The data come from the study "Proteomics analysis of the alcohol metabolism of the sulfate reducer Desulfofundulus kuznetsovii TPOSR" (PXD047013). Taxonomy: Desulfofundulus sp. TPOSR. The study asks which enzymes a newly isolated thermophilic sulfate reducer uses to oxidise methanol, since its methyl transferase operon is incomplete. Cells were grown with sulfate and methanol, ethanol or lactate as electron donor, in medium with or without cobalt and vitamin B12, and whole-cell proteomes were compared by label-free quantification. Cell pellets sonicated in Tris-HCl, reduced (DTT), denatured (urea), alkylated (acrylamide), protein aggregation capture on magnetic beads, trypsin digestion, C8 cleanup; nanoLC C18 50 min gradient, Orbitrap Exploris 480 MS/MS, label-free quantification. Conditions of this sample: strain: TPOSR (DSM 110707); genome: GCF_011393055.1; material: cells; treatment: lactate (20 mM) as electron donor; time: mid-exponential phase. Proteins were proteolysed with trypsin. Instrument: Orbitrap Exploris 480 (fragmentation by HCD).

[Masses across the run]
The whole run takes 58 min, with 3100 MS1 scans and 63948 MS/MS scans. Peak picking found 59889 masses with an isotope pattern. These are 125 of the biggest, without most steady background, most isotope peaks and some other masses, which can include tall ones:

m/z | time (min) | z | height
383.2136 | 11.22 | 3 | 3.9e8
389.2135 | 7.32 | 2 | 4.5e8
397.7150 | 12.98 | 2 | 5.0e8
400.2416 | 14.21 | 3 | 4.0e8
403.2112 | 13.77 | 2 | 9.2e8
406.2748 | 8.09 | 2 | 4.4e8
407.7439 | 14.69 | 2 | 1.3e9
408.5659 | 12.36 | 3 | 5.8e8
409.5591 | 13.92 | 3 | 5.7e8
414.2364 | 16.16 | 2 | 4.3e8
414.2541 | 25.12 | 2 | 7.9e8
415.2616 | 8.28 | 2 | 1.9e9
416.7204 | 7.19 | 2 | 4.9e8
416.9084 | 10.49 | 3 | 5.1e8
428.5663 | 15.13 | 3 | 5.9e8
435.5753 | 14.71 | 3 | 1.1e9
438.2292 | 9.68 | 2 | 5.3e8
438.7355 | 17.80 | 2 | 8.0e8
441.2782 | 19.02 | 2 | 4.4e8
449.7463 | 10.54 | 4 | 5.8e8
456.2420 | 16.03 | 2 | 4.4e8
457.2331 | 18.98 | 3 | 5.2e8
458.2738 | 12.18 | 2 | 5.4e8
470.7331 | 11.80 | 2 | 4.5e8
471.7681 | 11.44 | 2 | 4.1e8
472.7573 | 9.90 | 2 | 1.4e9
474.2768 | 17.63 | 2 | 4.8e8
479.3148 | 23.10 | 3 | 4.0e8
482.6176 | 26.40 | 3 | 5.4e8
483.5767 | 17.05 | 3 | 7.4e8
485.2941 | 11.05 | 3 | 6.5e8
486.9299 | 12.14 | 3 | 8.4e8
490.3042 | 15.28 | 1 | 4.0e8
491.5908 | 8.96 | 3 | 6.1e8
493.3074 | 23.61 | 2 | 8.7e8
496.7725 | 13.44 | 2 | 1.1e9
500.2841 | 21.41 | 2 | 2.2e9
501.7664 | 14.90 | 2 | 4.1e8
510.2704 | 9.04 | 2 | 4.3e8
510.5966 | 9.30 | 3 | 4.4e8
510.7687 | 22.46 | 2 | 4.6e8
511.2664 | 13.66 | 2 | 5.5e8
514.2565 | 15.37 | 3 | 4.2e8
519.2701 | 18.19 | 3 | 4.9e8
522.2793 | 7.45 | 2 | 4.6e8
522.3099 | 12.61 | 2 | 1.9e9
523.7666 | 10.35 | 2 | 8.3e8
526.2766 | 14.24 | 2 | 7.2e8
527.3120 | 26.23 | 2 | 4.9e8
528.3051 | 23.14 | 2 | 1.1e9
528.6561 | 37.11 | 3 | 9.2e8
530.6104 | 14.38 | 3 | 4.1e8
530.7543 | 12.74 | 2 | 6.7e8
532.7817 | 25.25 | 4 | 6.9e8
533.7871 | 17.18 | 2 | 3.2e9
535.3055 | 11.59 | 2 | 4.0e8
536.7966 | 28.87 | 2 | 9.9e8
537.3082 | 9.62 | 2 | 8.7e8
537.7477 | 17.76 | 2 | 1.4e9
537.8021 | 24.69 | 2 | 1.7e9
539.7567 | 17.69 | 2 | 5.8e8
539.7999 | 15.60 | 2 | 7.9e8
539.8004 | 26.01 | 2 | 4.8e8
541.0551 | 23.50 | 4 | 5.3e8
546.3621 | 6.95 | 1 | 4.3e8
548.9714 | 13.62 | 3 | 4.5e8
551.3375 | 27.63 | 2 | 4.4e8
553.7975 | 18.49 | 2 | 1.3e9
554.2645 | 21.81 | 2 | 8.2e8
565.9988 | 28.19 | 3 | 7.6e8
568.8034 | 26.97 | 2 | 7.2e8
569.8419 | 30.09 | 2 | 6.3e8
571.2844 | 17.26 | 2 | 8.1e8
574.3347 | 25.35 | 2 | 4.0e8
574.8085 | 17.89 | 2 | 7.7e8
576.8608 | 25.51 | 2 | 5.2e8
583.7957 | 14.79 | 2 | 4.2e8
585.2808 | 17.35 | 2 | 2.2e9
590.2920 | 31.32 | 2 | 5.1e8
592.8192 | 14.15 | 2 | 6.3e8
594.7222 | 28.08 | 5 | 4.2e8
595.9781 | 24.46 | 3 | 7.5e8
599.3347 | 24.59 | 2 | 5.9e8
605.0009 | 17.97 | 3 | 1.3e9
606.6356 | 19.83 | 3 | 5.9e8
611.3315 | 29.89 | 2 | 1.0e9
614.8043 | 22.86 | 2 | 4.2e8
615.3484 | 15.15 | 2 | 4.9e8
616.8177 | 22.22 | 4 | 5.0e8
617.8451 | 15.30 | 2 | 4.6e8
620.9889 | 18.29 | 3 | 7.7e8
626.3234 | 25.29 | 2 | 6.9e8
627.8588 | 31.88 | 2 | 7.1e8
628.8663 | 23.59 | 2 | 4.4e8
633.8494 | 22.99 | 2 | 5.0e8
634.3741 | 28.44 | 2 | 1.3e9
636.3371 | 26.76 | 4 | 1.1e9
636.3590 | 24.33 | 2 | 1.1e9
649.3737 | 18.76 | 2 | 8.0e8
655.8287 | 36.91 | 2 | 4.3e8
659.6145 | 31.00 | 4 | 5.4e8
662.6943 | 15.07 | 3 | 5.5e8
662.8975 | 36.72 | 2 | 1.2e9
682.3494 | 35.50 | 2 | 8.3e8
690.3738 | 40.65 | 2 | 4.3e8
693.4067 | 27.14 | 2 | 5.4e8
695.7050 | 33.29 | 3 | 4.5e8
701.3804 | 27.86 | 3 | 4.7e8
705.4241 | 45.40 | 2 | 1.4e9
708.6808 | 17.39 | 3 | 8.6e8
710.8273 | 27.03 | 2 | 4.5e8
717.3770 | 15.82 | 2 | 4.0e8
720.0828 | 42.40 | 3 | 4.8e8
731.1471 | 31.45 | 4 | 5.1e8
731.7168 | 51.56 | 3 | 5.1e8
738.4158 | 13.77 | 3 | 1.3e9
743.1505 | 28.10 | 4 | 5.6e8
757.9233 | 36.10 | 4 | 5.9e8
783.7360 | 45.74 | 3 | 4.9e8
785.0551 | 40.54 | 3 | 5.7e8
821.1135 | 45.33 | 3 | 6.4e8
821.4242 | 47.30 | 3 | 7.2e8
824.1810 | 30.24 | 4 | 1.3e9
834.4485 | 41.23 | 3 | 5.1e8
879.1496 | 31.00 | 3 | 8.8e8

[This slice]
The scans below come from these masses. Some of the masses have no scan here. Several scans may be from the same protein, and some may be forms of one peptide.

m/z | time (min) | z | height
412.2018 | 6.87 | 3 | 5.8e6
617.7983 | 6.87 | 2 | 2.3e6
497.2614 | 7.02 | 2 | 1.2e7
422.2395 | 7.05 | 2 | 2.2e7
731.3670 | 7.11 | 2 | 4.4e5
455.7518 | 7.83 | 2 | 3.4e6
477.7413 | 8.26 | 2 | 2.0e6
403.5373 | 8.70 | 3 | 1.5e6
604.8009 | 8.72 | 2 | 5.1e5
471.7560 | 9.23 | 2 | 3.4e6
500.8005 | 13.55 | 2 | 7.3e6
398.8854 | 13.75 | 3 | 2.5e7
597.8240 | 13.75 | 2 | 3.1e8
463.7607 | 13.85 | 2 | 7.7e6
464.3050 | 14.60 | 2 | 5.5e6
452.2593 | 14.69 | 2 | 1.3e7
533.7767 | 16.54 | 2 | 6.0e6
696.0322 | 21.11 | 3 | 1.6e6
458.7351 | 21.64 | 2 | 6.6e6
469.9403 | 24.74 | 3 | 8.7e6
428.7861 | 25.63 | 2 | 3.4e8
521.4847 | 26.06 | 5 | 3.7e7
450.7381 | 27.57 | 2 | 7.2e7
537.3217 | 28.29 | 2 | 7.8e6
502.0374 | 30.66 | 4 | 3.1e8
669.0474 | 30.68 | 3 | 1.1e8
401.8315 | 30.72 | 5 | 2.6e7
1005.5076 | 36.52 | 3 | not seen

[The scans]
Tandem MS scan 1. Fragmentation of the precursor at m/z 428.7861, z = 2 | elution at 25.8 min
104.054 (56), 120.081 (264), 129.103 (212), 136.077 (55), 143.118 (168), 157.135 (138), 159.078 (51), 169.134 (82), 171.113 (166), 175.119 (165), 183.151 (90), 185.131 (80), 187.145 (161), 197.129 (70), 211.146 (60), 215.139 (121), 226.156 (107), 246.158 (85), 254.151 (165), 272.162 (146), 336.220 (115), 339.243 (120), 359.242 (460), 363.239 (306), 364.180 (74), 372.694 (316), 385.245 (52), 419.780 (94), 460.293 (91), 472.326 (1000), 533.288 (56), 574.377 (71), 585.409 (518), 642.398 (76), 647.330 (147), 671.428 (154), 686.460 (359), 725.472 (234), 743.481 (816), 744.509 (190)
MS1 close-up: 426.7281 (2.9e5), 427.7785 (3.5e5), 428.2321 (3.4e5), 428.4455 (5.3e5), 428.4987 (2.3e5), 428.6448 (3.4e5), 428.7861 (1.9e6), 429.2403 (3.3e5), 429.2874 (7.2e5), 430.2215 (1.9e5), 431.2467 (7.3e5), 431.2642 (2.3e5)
Likeliest peptide: LGTLILAR
Est. probability: 0.99
Fragment assignments: {"143.118": "a2", "157.135": "int(LA-CO)", "159.078": "int(GT)", "171.113": "b2", "175.119": "y1", "185.131": "int(LA)", "187.145": "int(TL-CO)", "197.129": "int(TL-H2O)", "215.139": "int(TL)", "246.158": "y2", "254.151": "b3-H2O", "272.162": "b3", "359.242": "y3", "363.239": "y7-H2O++", "385.245": "b4", "419.780": "p-H2O++", "472.326": "y4", "585.409": "y5", "686.460": "y6", "725.472": "y7-H2O", "743.481": "y7"}

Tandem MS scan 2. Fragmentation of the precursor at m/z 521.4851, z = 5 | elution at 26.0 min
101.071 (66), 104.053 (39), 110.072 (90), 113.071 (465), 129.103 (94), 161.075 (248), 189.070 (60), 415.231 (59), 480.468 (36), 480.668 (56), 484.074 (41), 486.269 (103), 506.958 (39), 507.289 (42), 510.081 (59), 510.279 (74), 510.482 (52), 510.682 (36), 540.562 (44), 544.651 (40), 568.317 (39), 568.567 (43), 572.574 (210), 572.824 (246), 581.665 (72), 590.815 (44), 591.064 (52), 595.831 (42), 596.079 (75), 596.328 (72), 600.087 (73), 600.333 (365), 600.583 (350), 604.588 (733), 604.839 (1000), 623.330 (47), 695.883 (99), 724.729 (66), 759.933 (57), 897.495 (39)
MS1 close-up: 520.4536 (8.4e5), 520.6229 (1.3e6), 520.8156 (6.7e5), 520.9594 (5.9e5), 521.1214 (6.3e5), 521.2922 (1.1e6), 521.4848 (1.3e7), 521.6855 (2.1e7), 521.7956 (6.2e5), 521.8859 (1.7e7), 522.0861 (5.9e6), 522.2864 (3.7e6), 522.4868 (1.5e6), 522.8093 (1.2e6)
Likeliest peptide: GMQERLEQLKQLREQIHAGGGPK
Est. probability: 0.90
Fragment assignments: {"101.071": "immonium Q", "104.053": "immonium M", "110.072": "immonium H", "129.103": "y1-H2O", "161.075": "a2", "189.070": "b2", "415.231": "y5", "486.269": "y6", "506.958": "y14+++", "507.289": "y14+++ isotope", "510.081": "y22^5", "510.279": "y22^5 isotope", "510.482": "y22^5 2nd isotope", "510.682": "y22^5 3rd isotope", "544.651": "y15+++", "623.330": "y7", "695.883": "y13++", "759.933": "y14++"}

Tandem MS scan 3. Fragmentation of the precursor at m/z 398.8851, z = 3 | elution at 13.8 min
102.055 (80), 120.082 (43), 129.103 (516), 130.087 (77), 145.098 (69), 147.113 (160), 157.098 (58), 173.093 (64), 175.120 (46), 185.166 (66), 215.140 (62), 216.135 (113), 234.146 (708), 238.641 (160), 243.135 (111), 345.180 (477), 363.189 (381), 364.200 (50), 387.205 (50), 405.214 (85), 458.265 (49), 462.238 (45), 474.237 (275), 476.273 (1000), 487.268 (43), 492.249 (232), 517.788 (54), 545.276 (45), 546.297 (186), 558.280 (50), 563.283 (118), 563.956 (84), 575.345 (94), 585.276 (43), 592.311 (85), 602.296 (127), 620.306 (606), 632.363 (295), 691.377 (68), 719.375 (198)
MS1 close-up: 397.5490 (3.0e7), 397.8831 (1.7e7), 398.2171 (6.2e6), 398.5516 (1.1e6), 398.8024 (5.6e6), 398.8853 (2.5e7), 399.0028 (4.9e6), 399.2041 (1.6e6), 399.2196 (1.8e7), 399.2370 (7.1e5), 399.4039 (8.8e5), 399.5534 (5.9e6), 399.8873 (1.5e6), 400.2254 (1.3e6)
Likeliest peptide: KFESAGVIESK
Est. probability: 0.99
Fragment assignments: {"102.055": "immonium E", "120.082": "immonium F", "129.103": "y1-H2O", "130.087": "y1-NH3", "147.113": "y1", "157.098": "int(GV)", "173.093": "y3-H2O++", "215.140": "int(IE-CO)", "216.135": "y2-H2O", "234.146": "y2", "238.641": "y4++", "243.135": "int(IE)", "345.180": "y3-H2O", "363.189": "y3", "387.205": "b3-H2O", "405.214": "b3", "458.265": "y4-H2O", "474.237": "b4-H2O", "476.273": "y4", "492.249": "b4", "545.276": "b5-H2O", "563.283": "b5", "575.345": "y5", "592.311": "a6", "602.296": "b6-H2O", "620.306": "b6", "632.363": "y6", "691.377": "a7", "719.375": "b7"}

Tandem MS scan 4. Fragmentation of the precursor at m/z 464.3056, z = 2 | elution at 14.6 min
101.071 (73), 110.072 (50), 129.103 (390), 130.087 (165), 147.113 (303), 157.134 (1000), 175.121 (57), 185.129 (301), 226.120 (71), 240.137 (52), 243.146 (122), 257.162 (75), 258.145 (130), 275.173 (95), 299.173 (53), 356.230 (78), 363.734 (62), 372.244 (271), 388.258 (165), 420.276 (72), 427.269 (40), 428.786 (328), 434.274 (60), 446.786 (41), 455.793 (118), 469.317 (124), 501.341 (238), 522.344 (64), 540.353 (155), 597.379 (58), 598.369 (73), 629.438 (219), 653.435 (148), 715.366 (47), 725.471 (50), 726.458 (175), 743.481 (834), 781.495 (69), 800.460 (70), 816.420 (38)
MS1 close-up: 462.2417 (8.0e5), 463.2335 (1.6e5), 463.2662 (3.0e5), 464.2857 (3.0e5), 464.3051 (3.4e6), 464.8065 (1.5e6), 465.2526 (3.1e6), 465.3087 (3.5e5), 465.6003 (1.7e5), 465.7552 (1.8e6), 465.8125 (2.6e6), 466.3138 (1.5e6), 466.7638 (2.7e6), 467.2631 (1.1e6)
Likeliest peptide: ALNKLLQK
Est. probability: 0.99
Fragment assignments: {"101.071": "immonium Q", "129.103": "y1-H2O", "130.087": "y1-NH3", "147.113": "y1", "157.134": "a2", "185.129": "b2", "243.146": "int(NK)", "257.162": "y2-H2O", "258.145": "y2-NH3", "275.173": "y2", "299.173": "b3", "356.230": "int(LNK)", "363.734": "y6-NH3++", "372.244": "y6++", "388.258": "y3", "420.276": "y7-NH3++", "427.269": "b4", "428.786": "y7++", "455.793": "p-NH3++", "469.317": "int(LNKL)", "501.341": "y4", "522.344": "b5-H2O", "540.353": "b5", "629.438": "y5", "653.435": "b6", "726.458": "y6-NH3", "743.481": "y6", "781.495": "b7"}

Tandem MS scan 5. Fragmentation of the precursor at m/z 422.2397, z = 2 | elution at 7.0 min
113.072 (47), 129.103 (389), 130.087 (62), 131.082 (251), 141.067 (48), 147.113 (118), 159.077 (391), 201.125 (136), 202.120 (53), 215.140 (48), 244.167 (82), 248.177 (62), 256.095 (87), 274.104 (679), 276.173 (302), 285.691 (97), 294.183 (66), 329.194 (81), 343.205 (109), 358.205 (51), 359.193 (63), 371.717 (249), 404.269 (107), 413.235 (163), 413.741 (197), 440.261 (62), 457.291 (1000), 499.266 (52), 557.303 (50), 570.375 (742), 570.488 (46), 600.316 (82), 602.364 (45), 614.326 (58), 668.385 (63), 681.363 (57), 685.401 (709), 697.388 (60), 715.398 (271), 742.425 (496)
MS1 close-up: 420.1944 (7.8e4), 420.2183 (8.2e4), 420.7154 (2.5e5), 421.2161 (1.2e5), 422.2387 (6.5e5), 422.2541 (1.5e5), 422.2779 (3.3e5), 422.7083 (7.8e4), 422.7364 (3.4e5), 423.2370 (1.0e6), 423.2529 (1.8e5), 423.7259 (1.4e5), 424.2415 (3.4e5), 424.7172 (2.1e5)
Likeliest peptide: TGDIGRPK
Est. probability: 0.99
Fragment assignments: {"129.103": "y1-H2O", "130.087": "y1-NH3", "131.082": "a2", "141.067": "b2-H2O", "147.113": "y1", "159.077": "b2", "244.167": "y2", "256.095": "b3-H2O", "274.104": "b3", "285.691": "y5++", "343.205": "y6++", "371.717": "y7++", "413.235": "p-H2O++", "440.261": "y4-NH3", "457.291": "y4", "570.375": "y5", "600.316": "b6", "685.401": "y6", "742.425": "y7"}

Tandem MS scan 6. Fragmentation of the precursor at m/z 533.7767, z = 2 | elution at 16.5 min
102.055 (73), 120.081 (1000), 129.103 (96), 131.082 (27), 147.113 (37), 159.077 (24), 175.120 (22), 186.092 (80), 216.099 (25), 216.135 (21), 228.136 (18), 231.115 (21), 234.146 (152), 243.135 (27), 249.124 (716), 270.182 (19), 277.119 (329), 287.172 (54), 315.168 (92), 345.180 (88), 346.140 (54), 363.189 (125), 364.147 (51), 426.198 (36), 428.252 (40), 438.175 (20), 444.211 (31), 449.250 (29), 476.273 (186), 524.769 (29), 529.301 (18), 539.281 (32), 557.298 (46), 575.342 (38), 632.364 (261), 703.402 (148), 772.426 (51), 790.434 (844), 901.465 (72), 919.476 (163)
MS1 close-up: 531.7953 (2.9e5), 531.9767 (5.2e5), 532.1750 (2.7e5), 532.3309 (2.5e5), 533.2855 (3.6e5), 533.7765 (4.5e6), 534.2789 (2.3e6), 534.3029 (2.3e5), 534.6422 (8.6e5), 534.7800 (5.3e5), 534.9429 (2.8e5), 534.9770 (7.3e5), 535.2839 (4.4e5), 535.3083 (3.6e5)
Compared with scan 3, the neutral mass is about 128.09 Da lighter. Shared peaks include that scan's y1, y2, y3, y4, y5 and y6. Shifted by that mass: scan 3's b3 to 277.119 (b2 here).
Likeliest peptide: FESAGVIESK
Est. probability: 0.99
Fragment assignments: {"102.055": "immonium E", "120.081": "immonium F", "129.103": "y1-H2O", "131.082": "int(SA-CO)", "147.113": "y1", "159.077": "int(SA)", "216.099": "int(SAG)", "216.135": "y2-H2O", "228.136": "int(AGV)", "234.146": "y2", "243.135": "int(IE)", "249.124": "a2", "270.182": "int(GVI)", "277.119": "b2", "315.168": "int(SAGV)", "345.180": "y3-H2O", "346.140": "b3-H2O", "363.189": "y3", "476.273": "y4", "524.769": "p-H2O++", "575.342": "y5", "632.364": "y6", "703.402": "y7", "772.426": "y8-H2O", "790.434": "y8", "901.465": "y9-H2O", "919.476": "y9"}

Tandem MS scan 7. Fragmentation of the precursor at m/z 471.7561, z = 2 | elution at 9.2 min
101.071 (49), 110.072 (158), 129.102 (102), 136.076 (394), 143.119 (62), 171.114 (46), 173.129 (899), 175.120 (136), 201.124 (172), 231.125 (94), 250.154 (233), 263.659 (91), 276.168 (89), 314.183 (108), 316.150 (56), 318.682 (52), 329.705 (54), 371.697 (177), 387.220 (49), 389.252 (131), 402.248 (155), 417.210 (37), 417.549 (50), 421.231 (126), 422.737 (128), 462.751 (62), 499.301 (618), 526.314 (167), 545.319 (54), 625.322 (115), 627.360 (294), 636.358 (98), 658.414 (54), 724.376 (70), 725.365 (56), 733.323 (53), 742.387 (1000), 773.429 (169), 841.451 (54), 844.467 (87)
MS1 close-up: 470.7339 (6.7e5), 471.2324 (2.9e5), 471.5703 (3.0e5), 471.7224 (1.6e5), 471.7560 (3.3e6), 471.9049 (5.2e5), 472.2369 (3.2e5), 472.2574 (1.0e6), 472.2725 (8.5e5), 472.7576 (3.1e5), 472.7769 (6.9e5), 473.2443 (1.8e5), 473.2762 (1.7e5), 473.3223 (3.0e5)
Likeliest peptide: TVDTHITR
Est. probability: 0.99
Fragment assignments: {"110.072": "immonium H", "173.129": "a2", "175.120": "y1", "201.124": "b2", "263.659": "y4++", "276.168": "y2", "314.183": "y5++", "316.150": "b3", "371.697": "y6++", "389.252": "y3", "421.231": "y7++", "462.751": "p-H2O++", "526.314": "y4", "627.360": "y5", "724.376": "y6-H2O", "725.365": "y6-NH3", "742.387": "y6", "841.451": "y7"}

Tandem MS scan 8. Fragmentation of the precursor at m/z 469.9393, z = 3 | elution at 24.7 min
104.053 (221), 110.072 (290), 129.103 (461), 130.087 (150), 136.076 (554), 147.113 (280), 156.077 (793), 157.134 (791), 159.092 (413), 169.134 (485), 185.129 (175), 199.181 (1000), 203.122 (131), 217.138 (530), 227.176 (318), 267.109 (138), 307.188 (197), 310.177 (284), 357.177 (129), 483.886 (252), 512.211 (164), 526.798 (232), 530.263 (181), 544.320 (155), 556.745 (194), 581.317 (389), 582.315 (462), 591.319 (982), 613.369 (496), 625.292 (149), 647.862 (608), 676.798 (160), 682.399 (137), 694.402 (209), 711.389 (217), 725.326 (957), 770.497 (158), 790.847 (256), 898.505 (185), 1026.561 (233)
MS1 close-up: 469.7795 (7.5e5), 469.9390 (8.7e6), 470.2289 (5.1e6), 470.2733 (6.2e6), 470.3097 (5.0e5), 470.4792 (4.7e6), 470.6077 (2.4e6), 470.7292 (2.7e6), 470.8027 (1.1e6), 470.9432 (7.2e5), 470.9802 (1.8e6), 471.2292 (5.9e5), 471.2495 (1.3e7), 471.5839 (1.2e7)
Likeliest peptide: LLEELERLKQH
Est. probability: 0.90
Fragment assignments: {"110.072": "immonium H", "156.077": "y1", "199.181": "a2", "227.176": "b2", "267.109": "y2-NH3", "526.798": "y8++", "582.315": "y9-H2O++", "591.319": "y9++", "647.862": "y10++"}

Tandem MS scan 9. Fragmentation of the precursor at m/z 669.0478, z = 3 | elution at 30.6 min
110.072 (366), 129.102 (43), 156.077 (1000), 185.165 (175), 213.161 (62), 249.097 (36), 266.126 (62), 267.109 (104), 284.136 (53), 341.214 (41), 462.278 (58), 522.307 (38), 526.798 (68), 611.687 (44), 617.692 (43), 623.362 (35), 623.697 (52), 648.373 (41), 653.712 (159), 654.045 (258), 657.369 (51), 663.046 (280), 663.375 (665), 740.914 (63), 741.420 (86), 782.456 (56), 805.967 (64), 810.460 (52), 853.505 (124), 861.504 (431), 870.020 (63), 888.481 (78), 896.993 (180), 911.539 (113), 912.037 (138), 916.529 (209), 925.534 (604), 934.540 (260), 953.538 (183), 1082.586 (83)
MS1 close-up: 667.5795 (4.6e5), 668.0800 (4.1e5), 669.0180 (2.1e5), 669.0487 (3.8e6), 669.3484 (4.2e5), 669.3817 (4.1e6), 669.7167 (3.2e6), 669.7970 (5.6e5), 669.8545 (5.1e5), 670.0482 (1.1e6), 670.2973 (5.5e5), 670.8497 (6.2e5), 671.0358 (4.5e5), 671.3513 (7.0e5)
Likeliest peptide: VLNDRLLEELERLKQH
Est. probability: 0.99
Fragment assignments: {"110.072": "immonium H", "156.077": "y1", "185.165": "a2", "213.161": "b2", "266.126": "y2-H2O", "267.109": "y2-NH3", "284.136": "y2", "341.214": "y5++", "462.278": "y7++", "526.798": "y8++", "663.046": "p-H2O+++", "663.375": "p-NH3+++", "740.914": "b12++", "741.420": "b12++ isotope", "782.456": "y12++", "810.460": "y6", "861.504": "b14++", "888.481": "y14-NH3++", "896.993": "y14++", "916.529": "b15-H2O++", "925.534": "b15++", "953.538": "b8", "1082.586": "b9"}

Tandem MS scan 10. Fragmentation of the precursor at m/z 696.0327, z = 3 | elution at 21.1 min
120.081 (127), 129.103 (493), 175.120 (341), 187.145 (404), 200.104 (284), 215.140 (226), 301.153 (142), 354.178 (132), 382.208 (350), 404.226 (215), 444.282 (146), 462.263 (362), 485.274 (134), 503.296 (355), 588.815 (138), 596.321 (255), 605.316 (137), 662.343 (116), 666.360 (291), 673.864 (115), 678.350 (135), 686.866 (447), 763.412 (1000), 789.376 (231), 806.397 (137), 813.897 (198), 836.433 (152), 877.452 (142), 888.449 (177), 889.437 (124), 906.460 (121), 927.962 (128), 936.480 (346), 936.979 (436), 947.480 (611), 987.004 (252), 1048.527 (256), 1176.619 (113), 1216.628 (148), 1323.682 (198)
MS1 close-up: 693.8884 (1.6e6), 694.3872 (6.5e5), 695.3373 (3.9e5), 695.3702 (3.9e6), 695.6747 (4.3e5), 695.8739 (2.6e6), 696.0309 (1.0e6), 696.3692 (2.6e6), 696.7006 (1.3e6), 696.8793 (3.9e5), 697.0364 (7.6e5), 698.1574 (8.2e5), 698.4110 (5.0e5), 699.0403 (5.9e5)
Likeliest peptide: LTAEYREKFANPYVASAR
Est. probability: 0.99
Fragment assignments: {"120.081": "immonium F", "175.120": "y1", "187.145": "a2", "215.140": "b2", "382.208": "y7++", "404.226": "y4", "503.296": "y5", "596.321": "b10-H2O++", "605.316": "b10++", "662.343": "b11++", "666.360": "y6", "763.412": "y7", "836.433": "y14++", "877.452": "y8", "927.962": "y16-NH3++", "936.480": "y16++", "936.979": "y16++ isotope", "947.480": "b17-H2O++", "987.004": "y17++", "1323.682": "b11"}

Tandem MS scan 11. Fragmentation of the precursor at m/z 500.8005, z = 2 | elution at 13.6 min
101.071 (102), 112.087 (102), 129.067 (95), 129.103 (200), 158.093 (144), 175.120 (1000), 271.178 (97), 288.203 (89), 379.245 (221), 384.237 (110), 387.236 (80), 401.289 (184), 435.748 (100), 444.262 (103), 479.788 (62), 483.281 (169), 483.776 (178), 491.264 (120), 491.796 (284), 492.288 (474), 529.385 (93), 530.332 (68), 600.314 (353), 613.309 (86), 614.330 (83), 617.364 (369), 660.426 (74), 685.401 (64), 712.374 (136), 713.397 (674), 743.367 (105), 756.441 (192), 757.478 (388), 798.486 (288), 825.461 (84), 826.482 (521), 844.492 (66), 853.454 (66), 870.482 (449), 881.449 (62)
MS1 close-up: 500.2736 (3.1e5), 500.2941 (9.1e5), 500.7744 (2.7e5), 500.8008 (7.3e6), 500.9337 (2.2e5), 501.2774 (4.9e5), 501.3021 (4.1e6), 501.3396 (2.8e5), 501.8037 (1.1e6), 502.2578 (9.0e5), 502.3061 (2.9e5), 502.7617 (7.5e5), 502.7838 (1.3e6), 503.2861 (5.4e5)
Likeliest peptide: LNRSELIR
Est. probability: 0.99
Fragment assignments: {"112.087": "immonium R-NH3", "158.093": "y1-NH3", "175.120": "y1", "271.178": "y2-NH3", "288.203": "y2", "384.237": "b3", "387.236": "y6++", "401.289": "y3", "435.748": "y7-NH3++", "444.262": "y7++", "491.796": "p-H2O++", "492.288": "p-NH3++", "530.332": "y4", "600.314": "b5", "617.364": "y5", "685.401": "a6", "713.397": "b6", "756.441": "y6-NH3", "798.486": "a7", "826.482": "b7", "870.482": "y7-NH3"}

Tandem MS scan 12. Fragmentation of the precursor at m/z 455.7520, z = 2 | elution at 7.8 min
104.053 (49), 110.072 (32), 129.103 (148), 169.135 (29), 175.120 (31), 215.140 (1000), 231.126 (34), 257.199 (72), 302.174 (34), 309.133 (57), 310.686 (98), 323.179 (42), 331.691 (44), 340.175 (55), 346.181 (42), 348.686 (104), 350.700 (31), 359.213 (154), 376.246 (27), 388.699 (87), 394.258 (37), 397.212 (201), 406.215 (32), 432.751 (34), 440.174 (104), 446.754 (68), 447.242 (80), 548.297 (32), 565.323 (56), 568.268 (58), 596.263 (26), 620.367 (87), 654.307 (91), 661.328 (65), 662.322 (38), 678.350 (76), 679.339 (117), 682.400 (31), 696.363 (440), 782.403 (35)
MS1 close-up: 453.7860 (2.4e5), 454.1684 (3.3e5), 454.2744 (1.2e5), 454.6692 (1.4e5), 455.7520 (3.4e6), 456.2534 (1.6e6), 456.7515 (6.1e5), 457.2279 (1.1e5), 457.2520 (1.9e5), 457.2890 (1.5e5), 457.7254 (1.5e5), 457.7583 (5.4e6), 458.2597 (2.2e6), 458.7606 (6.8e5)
Likeliest peptide: KKHGNMPV
Est. probability: 0.99
Fragment assignments: {"104.053": "immonium M", "110.072": "immonium H", "215.140": "y2", "257.199": "b2", "309.133": "int(HGN)", "340.175": "b6-NH3++", "346.181": "y3", "348.686": "b6++", "376.246": "b3-H2O", "388.699": "b7-NH3++", "394.258": "b3", "397.212": "b7++", "440.174": "int(HGNM)", "447.242": "p-NH3++", "548.297": "b5-NH3", "565.323": "b5", "654.307": "y6", "678.350": "b6-H2O", "679.339": "b6-NH3", "696.363": "b6", "782.403": "y7"}

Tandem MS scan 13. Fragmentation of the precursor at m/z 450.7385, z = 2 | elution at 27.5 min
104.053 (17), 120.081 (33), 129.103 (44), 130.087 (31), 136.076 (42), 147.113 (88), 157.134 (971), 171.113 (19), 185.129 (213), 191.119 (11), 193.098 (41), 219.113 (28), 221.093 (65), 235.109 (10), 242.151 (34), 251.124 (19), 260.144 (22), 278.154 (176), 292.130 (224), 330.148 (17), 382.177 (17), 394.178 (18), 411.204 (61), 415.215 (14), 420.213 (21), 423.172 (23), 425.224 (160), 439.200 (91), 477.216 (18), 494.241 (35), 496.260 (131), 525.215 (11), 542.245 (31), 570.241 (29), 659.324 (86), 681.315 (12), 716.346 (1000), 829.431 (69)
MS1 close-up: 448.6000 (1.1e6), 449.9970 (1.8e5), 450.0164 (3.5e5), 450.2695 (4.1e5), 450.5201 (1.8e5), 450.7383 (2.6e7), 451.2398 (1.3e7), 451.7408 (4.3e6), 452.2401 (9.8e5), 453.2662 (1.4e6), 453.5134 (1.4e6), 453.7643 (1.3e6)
Likeliest peptide: ALGYAFMK
Est. probability: 0.99
Fragment assignments: {"104.053": "immonium M", "120.081": "immonium F", "129.103": "y1-H2O", "130.087": "y1-NH3", "136.076": "immonium Y", "147.113": "y1", "157.134": "a2", "171.113": "int(LG)", "185.129": "b2", "191.119": "int(AF-CO)", "193.098": "int(GY-CO)", "219.113": "int(AF)", "221.093": "int(GY)", "235.109": "int(YA)", "242.151": "b3", "260.144": "y2-H2O", "278.154": "y2", "292.130": "int(GYA)", "382.177": "int(YAF)", "415.215": "y7++", "425.224": "y3", "439.200": "int(GYAF)", "496.260": "y4", "659.324": "y5", "716.346": "y6", "829.431": "y7"}

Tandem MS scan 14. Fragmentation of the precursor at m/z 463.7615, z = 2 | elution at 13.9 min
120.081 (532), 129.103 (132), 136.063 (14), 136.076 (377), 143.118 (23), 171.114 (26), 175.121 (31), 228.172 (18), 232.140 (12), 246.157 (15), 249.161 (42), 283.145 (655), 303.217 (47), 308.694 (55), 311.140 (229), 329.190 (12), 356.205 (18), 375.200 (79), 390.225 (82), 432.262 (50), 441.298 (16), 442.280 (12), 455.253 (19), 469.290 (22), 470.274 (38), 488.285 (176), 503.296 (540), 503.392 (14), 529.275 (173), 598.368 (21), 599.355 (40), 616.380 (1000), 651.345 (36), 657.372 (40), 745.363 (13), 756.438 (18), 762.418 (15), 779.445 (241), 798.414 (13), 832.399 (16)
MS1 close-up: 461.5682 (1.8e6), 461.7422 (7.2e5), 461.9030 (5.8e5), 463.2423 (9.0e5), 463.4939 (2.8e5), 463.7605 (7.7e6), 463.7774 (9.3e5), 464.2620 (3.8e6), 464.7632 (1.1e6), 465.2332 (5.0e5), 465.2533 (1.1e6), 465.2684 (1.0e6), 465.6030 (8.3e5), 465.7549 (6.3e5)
Likeliest peptide: FYIAERK
Est. probability: 0.99
Fragment assignments: {"120.081": "immonium F", "129.103": "y1-H2O", "136.076": "immonium Y", "283.145": "a2", "303.217": "y2", "308.694": "y5++", "311.140": "b2", "390.225": "y6++", "432.262": "y3", "470.274": "int(IAER)", "503.296": "y4", "598.368": "y5-H2O", "599.355": "y5-NH3", "616.380": "y5", "762.418": "y6-NH3", "779.445": "y6"}

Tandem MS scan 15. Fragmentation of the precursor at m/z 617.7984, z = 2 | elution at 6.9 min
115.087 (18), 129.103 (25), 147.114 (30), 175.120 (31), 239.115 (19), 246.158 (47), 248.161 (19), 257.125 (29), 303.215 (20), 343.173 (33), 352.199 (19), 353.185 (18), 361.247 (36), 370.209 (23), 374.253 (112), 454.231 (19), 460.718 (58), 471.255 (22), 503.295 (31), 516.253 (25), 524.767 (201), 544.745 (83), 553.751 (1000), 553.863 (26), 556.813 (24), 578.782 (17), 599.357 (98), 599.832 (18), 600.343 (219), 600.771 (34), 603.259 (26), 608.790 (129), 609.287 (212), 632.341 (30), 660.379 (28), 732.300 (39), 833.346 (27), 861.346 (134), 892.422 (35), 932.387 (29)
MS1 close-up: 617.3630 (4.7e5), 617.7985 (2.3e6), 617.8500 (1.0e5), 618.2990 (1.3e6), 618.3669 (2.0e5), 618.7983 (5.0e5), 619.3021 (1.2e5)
Likeliest peptide: ADRMEEEARK
Est. probability: 0.99
Fragment assignments: {"129.103": "y1-H2O", "147.114": "y1", "303.215": "y2", "343.173": "b3", "374.253": "y3", "503.295": "y4", "516.253": "y8-NH3++", "524.767": "y8++", "544.745": "b9++", "603.259": "b5", "608.790": "p-H2O++", "609.287": "p-NH3++", "632.341": "y5", "732.300": "b6", "833.346": "a7", "861.346": "b7", "892.422": "y7", "932.387": "b8"}

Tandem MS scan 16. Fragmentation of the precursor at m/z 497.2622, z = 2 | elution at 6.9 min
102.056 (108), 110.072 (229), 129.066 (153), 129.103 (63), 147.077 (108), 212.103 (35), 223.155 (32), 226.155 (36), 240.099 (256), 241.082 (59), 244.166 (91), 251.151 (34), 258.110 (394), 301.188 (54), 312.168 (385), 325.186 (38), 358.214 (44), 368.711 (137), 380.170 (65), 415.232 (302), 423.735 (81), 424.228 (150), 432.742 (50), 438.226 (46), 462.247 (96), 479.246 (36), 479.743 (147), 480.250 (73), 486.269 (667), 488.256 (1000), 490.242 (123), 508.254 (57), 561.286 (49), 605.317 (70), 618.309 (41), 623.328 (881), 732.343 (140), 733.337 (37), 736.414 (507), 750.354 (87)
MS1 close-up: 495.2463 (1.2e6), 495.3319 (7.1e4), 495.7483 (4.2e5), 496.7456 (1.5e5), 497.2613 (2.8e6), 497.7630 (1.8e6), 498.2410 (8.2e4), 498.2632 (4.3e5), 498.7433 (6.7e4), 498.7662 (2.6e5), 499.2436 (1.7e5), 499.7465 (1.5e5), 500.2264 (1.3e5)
Compared with scan 2, the neutral mass is about 1609.88 Da lighter. Shared peaks include scan 2's y5, y6 and y7.
Likeliest peptide: EQIHAGGGPK
Est. probability: 0.99
Fragment assignments: {"102.056": "a1", "110.072": "immonium H", "129.066": "int(AG)", "129.103": "y1-H2O", "212.103": "int(GGP)", "223.155": "int(IH-CO)", "226.155": "y2-H2O", "240.099": "b2-H2O", "241.082": "b2-NH3", "244.166": "y2", "251.151": "int(IH)", "258.110": "b2", "301.188": "y3", "312.168": "y7++", "358.214": "y4", "368.711": "y8++", "415.232": "y5", "424.228": "y9-NH3++", "432.742": "y9++", "486.269": "y6", "488.256": "p-H2O++", "490.242": "b4-H2O", "508.254": "b4", "561.286": "b5-H2O", "623.328": "y7", "732.343": "b8-H2O", "736.414": "y8", "750.354": "b8"}

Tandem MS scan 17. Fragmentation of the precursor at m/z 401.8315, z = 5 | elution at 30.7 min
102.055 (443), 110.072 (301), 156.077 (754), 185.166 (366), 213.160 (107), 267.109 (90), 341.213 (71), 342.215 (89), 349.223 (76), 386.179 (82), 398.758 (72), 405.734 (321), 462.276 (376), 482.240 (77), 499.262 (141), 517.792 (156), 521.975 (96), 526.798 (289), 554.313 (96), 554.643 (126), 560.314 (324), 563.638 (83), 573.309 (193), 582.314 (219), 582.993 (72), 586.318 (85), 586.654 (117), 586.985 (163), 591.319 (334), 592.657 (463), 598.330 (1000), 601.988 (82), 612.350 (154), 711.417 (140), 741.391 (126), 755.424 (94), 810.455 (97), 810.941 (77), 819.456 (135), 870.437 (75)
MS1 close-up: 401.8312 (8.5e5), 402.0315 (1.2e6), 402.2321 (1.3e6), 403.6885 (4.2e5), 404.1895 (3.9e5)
Same neutral mass as scan 9, at another charge and at about the same time. The peaks in common include that scan's b2, y1, y5++, y6, y7++ and y8++.
Likeliest peptide: VLNDRLLEELERLKQH
Est. probability: 0.99
Fragment assignments: {"102.055": "immonium E", "110.072": "immonium H", "156.077": "y1", "185.166": "a2", "213.160": "b2", "267.109": "y2-NH3", "341.213": "y5++", "386.179": "int(NDR)", "405.734": "y6++", "462.276": "y7++", "499.262": "int(LNDR)", "517.792": "y8-H2O++", "521.975": "y12+++", "526.798": "y8++", "560.314": "y13+++", "582.314": "y9-H2O++", "591.319": "y9++", "598.330": "b5", "711.417": "b6", "810.455": "y6"}

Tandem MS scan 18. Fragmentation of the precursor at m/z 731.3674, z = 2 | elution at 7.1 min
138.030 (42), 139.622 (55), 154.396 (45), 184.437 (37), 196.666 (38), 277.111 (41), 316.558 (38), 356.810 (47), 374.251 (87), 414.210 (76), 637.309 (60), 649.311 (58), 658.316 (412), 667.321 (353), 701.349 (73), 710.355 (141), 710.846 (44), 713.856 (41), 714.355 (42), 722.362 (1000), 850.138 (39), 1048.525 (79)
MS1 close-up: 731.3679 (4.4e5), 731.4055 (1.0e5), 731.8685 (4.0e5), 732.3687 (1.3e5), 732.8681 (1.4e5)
Likeliest peptide: ARADRMEEEARK
Est. probability: 0.90
Fragment assignments: {"374.251": "y3", "414.210": "b4", "649.311": "b11-H2O++", "658.316": "b11++", "701.349": "b6", "722.362": "p-H2O++", "1048.525": "y8"}

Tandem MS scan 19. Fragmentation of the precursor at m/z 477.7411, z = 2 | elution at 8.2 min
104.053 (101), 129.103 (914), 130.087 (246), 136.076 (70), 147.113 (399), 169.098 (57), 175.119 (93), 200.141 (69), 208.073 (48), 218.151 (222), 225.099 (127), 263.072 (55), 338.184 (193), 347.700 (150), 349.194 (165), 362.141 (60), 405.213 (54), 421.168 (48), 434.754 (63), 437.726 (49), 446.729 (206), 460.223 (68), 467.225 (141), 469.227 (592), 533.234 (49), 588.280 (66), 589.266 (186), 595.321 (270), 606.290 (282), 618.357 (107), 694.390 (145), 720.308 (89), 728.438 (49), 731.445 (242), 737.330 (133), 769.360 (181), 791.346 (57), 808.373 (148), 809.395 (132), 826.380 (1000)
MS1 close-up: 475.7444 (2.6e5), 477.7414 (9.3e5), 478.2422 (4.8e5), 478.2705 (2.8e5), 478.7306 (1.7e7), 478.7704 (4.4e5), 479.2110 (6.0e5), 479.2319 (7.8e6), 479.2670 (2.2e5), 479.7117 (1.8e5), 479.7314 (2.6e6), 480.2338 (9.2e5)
Likeliest peptide: KGYQEMAK
Est. probability: 0.99
Fragment assignments: {"104.053": "immonium M", "129.103": "y1-H2O", "130.087": "y1-NH3", "136.076": "immonium Y", "147.113": "y1", "169.098": "b2-NH3", "200.141": "y2-H2O", "218.151": "y2", "349.194": "y3", "460.223": "b4-NH3", "469.227": "p-NH3++", "588.280": "b5-H2O", "589.266": "b5-NH3", "606.290": "b5", "720.308": "b6-NH3", "737.330": "b6", "769.360": "y6", "791.346": "b7-NH3", "808.373": "b7", "826.380": "y7"}

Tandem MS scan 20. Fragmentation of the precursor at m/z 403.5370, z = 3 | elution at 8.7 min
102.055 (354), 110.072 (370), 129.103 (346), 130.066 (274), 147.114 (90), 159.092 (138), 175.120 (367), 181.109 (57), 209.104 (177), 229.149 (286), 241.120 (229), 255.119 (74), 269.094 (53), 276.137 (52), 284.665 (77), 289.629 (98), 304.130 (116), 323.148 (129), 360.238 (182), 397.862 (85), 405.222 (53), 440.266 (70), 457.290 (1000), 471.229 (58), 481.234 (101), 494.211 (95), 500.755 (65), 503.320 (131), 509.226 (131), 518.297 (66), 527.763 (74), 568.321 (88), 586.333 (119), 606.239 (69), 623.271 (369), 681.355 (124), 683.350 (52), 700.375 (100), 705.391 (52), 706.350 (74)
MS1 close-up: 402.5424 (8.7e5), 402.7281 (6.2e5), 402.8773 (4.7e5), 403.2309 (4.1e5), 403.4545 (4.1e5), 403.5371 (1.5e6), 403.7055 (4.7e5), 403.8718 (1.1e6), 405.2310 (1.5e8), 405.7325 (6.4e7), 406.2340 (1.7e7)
Likeliest peptide: HAGGWNEPGKR
Est. probability: 0.99
Fragment assignments: {"102.055": "immonium E", "110.072": "immonium H", "159.092": "immonium W", "175.120": "y1", "181.109": "a2", "209.104": "b2", "229.149": "y4++", "255.119": "b5++", "284.665": "y5-H2O++", "323.148": "b4", "360.238": "y3", "397.862": "p-NH3+++", "440.266": "y4-NH3", "457.290": "y4", "481.234": "a5", "500.755": "y9++", "509.226": "b5", "527.763": "y10-NH3++", "568.321": "y5-H2O", "586.333": "y5", "606.239": "b6-NH3", "623.271": "b6", "683.350": "y6-NH3", "700.375": "y6"}

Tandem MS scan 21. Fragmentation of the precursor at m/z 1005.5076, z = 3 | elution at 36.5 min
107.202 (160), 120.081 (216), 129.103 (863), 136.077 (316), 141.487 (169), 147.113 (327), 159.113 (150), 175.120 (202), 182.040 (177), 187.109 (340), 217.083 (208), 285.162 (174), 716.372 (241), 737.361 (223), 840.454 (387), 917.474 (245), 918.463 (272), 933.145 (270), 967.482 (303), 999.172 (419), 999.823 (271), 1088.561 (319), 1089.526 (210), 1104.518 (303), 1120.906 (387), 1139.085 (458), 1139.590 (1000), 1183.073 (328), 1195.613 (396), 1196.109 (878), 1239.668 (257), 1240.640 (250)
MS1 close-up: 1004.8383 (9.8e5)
Likeliest peptide: unassigned

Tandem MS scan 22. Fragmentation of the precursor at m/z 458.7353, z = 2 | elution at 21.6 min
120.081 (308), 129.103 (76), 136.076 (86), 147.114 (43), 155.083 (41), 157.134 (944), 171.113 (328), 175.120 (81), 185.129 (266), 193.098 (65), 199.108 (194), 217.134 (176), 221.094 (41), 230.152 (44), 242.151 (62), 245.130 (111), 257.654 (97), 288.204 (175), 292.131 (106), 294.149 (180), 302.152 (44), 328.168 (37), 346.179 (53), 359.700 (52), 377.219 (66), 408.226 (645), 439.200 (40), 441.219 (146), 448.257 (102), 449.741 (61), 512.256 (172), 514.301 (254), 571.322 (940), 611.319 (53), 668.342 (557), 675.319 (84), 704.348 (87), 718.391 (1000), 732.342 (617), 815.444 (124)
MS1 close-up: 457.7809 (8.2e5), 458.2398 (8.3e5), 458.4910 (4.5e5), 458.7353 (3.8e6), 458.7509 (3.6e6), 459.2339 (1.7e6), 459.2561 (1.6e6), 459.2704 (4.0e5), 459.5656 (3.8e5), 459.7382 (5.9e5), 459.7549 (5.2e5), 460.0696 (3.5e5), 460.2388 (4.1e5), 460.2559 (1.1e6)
Compared with scan 13, this peptide measures about 15.99 Da heavier. The peaks in common include scan 13's b2, b3 and y1. Moved by the same mass: that scan's y2 to 294.149, y3 to 441.219, y4 to 512.256, y5 to 675.319, y6 to 732.342.
Likeliest peptide: ALGYAFM(ox)K
Est. probability: 0.99
Fragment assignments: {"120.081": "immonium F", "129.103": "y1-H2O", "136.076": "immonium Y", "147.114": "y1", "157.134": "a2", "185.129": "b2", "230.152": "y2-CH4SO", "242.151": "b3", "292.131": "int(GYA)", "294.149": "y2", "377.219": "y3-CH4SO", "439.200": "int(GYAF)", "441.219": "y3", "448.257": "y4-CH4SO", "512.256": "y4", "611.319": "y5-CH4SO", "668.342": "y6-CH4SO", "675.319": "y5", "732.342": "y6"}
Probably co-isolated: TPFGPELR, charge 2, m/z 458.75; its peaks: y1 175.120, b2 199.108, y2 288.204, b3 346.179, y4 514.301, y5 571.322, y6 718.391, y7 815.444

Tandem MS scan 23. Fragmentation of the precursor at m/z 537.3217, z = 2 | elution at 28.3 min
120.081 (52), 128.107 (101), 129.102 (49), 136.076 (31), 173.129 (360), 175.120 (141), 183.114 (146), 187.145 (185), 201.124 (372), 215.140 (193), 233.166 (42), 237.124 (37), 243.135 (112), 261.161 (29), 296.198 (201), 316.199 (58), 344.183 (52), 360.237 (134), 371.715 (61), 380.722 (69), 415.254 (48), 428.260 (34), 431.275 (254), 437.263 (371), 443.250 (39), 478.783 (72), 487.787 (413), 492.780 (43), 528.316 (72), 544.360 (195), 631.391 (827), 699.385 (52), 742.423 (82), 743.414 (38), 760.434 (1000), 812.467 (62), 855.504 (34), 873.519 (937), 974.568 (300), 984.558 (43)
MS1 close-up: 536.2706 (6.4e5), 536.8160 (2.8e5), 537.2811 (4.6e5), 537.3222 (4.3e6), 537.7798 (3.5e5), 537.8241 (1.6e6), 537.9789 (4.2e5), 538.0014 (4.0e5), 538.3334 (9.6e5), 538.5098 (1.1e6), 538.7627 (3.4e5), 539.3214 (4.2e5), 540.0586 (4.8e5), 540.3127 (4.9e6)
Likeliest peptide: VTLESLAGKR
Est. probability: 0.99
Fragment assignments: {"173.129": "a2", "175.120": "y1", "183.114": "b2-H2O", "187.145": "int(TL-CO)", "201.124": "b2", "215.140": "int(TL)", "243.135": "int(LE)", "296.198": "b3-H2O", "316.199": "y6++", "344.183": "int(TLE)", "360.237": "y3", "371.715": "y7-H2O++", "380.722": "y7++", "415.254": "a4", "428.260": "y8-H2O++", "431.275": "y4", "437.263": "y8++", "443.250": "b4", "478.783": "y9-H2O++", "487.787": "y9++", "528.316": "p-H2O++", "544.360": "y5", "631.391": "y6", "742.423": "y7-H2O", "743.414": "y7-NH3", "760.434": "y7", "855.504": "y8-H2O", "873.519": "y8", "974.568": "y9"}

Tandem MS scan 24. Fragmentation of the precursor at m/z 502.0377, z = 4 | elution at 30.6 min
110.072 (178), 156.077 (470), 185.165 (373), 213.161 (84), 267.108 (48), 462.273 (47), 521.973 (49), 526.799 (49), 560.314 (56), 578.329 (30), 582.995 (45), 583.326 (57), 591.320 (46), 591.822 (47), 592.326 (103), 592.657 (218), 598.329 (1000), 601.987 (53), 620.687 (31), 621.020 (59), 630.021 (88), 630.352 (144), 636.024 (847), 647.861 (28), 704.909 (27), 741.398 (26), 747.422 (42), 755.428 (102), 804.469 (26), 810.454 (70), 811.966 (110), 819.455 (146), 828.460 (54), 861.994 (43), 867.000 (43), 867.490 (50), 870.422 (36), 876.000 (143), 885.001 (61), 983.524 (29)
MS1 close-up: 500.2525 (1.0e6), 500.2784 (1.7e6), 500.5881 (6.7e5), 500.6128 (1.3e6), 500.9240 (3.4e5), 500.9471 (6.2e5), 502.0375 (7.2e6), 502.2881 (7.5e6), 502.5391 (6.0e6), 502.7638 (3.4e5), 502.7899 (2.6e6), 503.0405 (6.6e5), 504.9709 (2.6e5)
The same neutral mass as scan 9, in a different charge state and at about the same time. The peaks in common include scan 9's b2, y1, y6, y7++ and y8++.
Likeliest peptide: VLNDRLLEELERLKQH
Est. probability: 0.99
Fragment assignments: {"110.072": "immonium H", "156.077": "y1", "185.165": "a2", "213.161": "b2", "267.108": "y2-NH3", "462.273": "y7++", "521.973": "y12+++", "526.799": "y8++", "560.314": "y13+++", "591.320": "y9++", "591.822": "y9++ isotope", "598.329": "b5", "636.024": "y15+++", "647.861": "y10++", "810.454": "y6"}

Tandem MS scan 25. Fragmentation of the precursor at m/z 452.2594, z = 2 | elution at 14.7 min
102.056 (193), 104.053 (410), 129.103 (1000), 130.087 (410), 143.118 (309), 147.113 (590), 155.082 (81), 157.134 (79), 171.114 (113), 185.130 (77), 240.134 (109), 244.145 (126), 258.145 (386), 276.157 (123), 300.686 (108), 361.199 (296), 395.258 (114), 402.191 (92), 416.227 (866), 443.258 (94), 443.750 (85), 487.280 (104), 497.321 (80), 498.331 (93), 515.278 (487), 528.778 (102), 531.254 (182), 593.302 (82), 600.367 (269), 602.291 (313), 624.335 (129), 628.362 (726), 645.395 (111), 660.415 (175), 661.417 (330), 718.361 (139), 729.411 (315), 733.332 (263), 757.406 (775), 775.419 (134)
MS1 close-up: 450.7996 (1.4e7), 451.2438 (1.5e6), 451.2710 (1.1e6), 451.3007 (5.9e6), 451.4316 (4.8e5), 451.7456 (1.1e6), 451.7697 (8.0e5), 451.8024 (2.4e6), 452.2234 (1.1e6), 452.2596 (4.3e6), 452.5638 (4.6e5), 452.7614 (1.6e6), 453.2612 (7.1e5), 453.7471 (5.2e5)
Likeliest peptide: MRNLLEK
Est. probability: 0.85
Fragment assignments: {"102.056": "immonium E", "104.053": "immonium M", "129.103": "y1-H2O", "130.087": "y1-NH3", "147.113": "y1", "258.145": "b4++", "276.157": "y2", "402.191": "b3", "443.258": "p-H2O++", "443.750": "p-NH3++", "487.280": "a4", "497.321": "int(RNLL)", "515.278": "b4", "600.367": "a5", "628.362": "b5", "729.411": "a6", "757.406": "b6"}

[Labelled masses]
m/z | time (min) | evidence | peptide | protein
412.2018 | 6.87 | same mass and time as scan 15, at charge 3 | ADRMEEEARK | codY
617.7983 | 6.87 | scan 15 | ADRMEEEARK | codY
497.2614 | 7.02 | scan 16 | EQIHAGGGPK | Propionyl-CoA carboxylase beta chain (A0A1M6BJH0)
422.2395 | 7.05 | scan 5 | TGDIGRPK | moeB
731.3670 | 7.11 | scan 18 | ARADRMEEEARK | codY
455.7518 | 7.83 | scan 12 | KKHGNMPV | Propionyl-CoA carboxylase beta chain (A0A1M6BJH0)
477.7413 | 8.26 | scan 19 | KGYQEMAK | Transcriptional regulator, CopG family (A0A1M6JLG6)
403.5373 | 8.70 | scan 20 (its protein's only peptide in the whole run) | HAGGWNEPGKR | Uncharacterized protein (A0A1M6KKW4) (rests on one peptide)
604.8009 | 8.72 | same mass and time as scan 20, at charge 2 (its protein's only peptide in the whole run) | HAGGWNEPGKR | Uncharacterized protein (A0A1M6KKW4) (rests on one peptide)
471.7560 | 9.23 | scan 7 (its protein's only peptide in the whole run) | TVDTHITR | Stage 0 sporulation protein A homolog (A0A6N7INK1) (rests on one peptide)
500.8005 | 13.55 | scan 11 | LNRSELIR | Transcriptional regulator, CopG family (A0A1M6JLG6)
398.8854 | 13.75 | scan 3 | KFESAGVIESK | codY
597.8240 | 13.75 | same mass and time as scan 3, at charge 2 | KFESAGVIESK | codY
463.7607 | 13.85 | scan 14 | FYIAERK | Transcriptional regulator, CopG family (A0A1M6JLG6)
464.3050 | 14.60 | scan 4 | ALNKLLQK | codY
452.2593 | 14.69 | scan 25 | MRNLLEK | codY
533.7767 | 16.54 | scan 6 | FESAGVIESK | codY
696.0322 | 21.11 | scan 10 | LTAEYREKFANPYVASAR | Propionyl-CoA carboxylase beta chain (A0A1M6BJH0)
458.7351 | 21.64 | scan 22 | ALGYAFM(ox)K | codY
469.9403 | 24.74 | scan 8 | LLEELERLKQH | codY
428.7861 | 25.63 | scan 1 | LGTLILAR | codY
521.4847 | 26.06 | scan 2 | GMQERLEQLKQLREQIHAGGGPK | Propionyl-CoA carboxylase beta chain (A0A1M6BJH0)
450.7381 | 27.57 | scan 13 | ALGYAFMK | codY
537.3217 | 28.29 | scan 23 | VTLESLAGKR | Propionyl-CoA carboxylase beta chain (A0A1M6BJH0)
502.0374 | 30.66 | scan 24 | VLNDRLLEELERLKQH | codY
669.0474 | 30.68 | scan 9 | VLNDRLLEELERLKQH | codY
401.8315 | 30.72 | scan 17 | VLNDRLLEELERLKQH | codY
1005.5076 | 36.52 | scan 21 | unassigned | -

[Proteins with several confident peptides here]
- Scans 1, 3, 4, 6, 8, 9, 13, 15, 17, 18, 22, 24 and 25: 10 peptides of Global transcriptional regulator CodY (codY, A0A1M6EYE4, Desulfofundulus thermosubterraneus). These scans cover residues 1-7, 10-17, 49-56, 125-132, 159-170, 225-235 and 246-261 of its 261 residues.
- Scans 2, 10, 12, 16 and 23: 5 peptides of Propionyl-CoA carboxylase beta chain (SAMN02745219_00417, A0A1M6BJH0, Desulfofundulus thermosubterraneus). These scans cover residues 2-24, 454-471, 489-498 and 504-511 of its 511 residues.
- Scans 11, 14 and 19: 3 peptides of Transcriptional regulator, CopG family (SAMN02745219_02642, A0A1M6JLG6, Desulfofundulus thermosubterraneus). These scans cover residues 28-35, 40-46 and 56-63 of its 88 residues.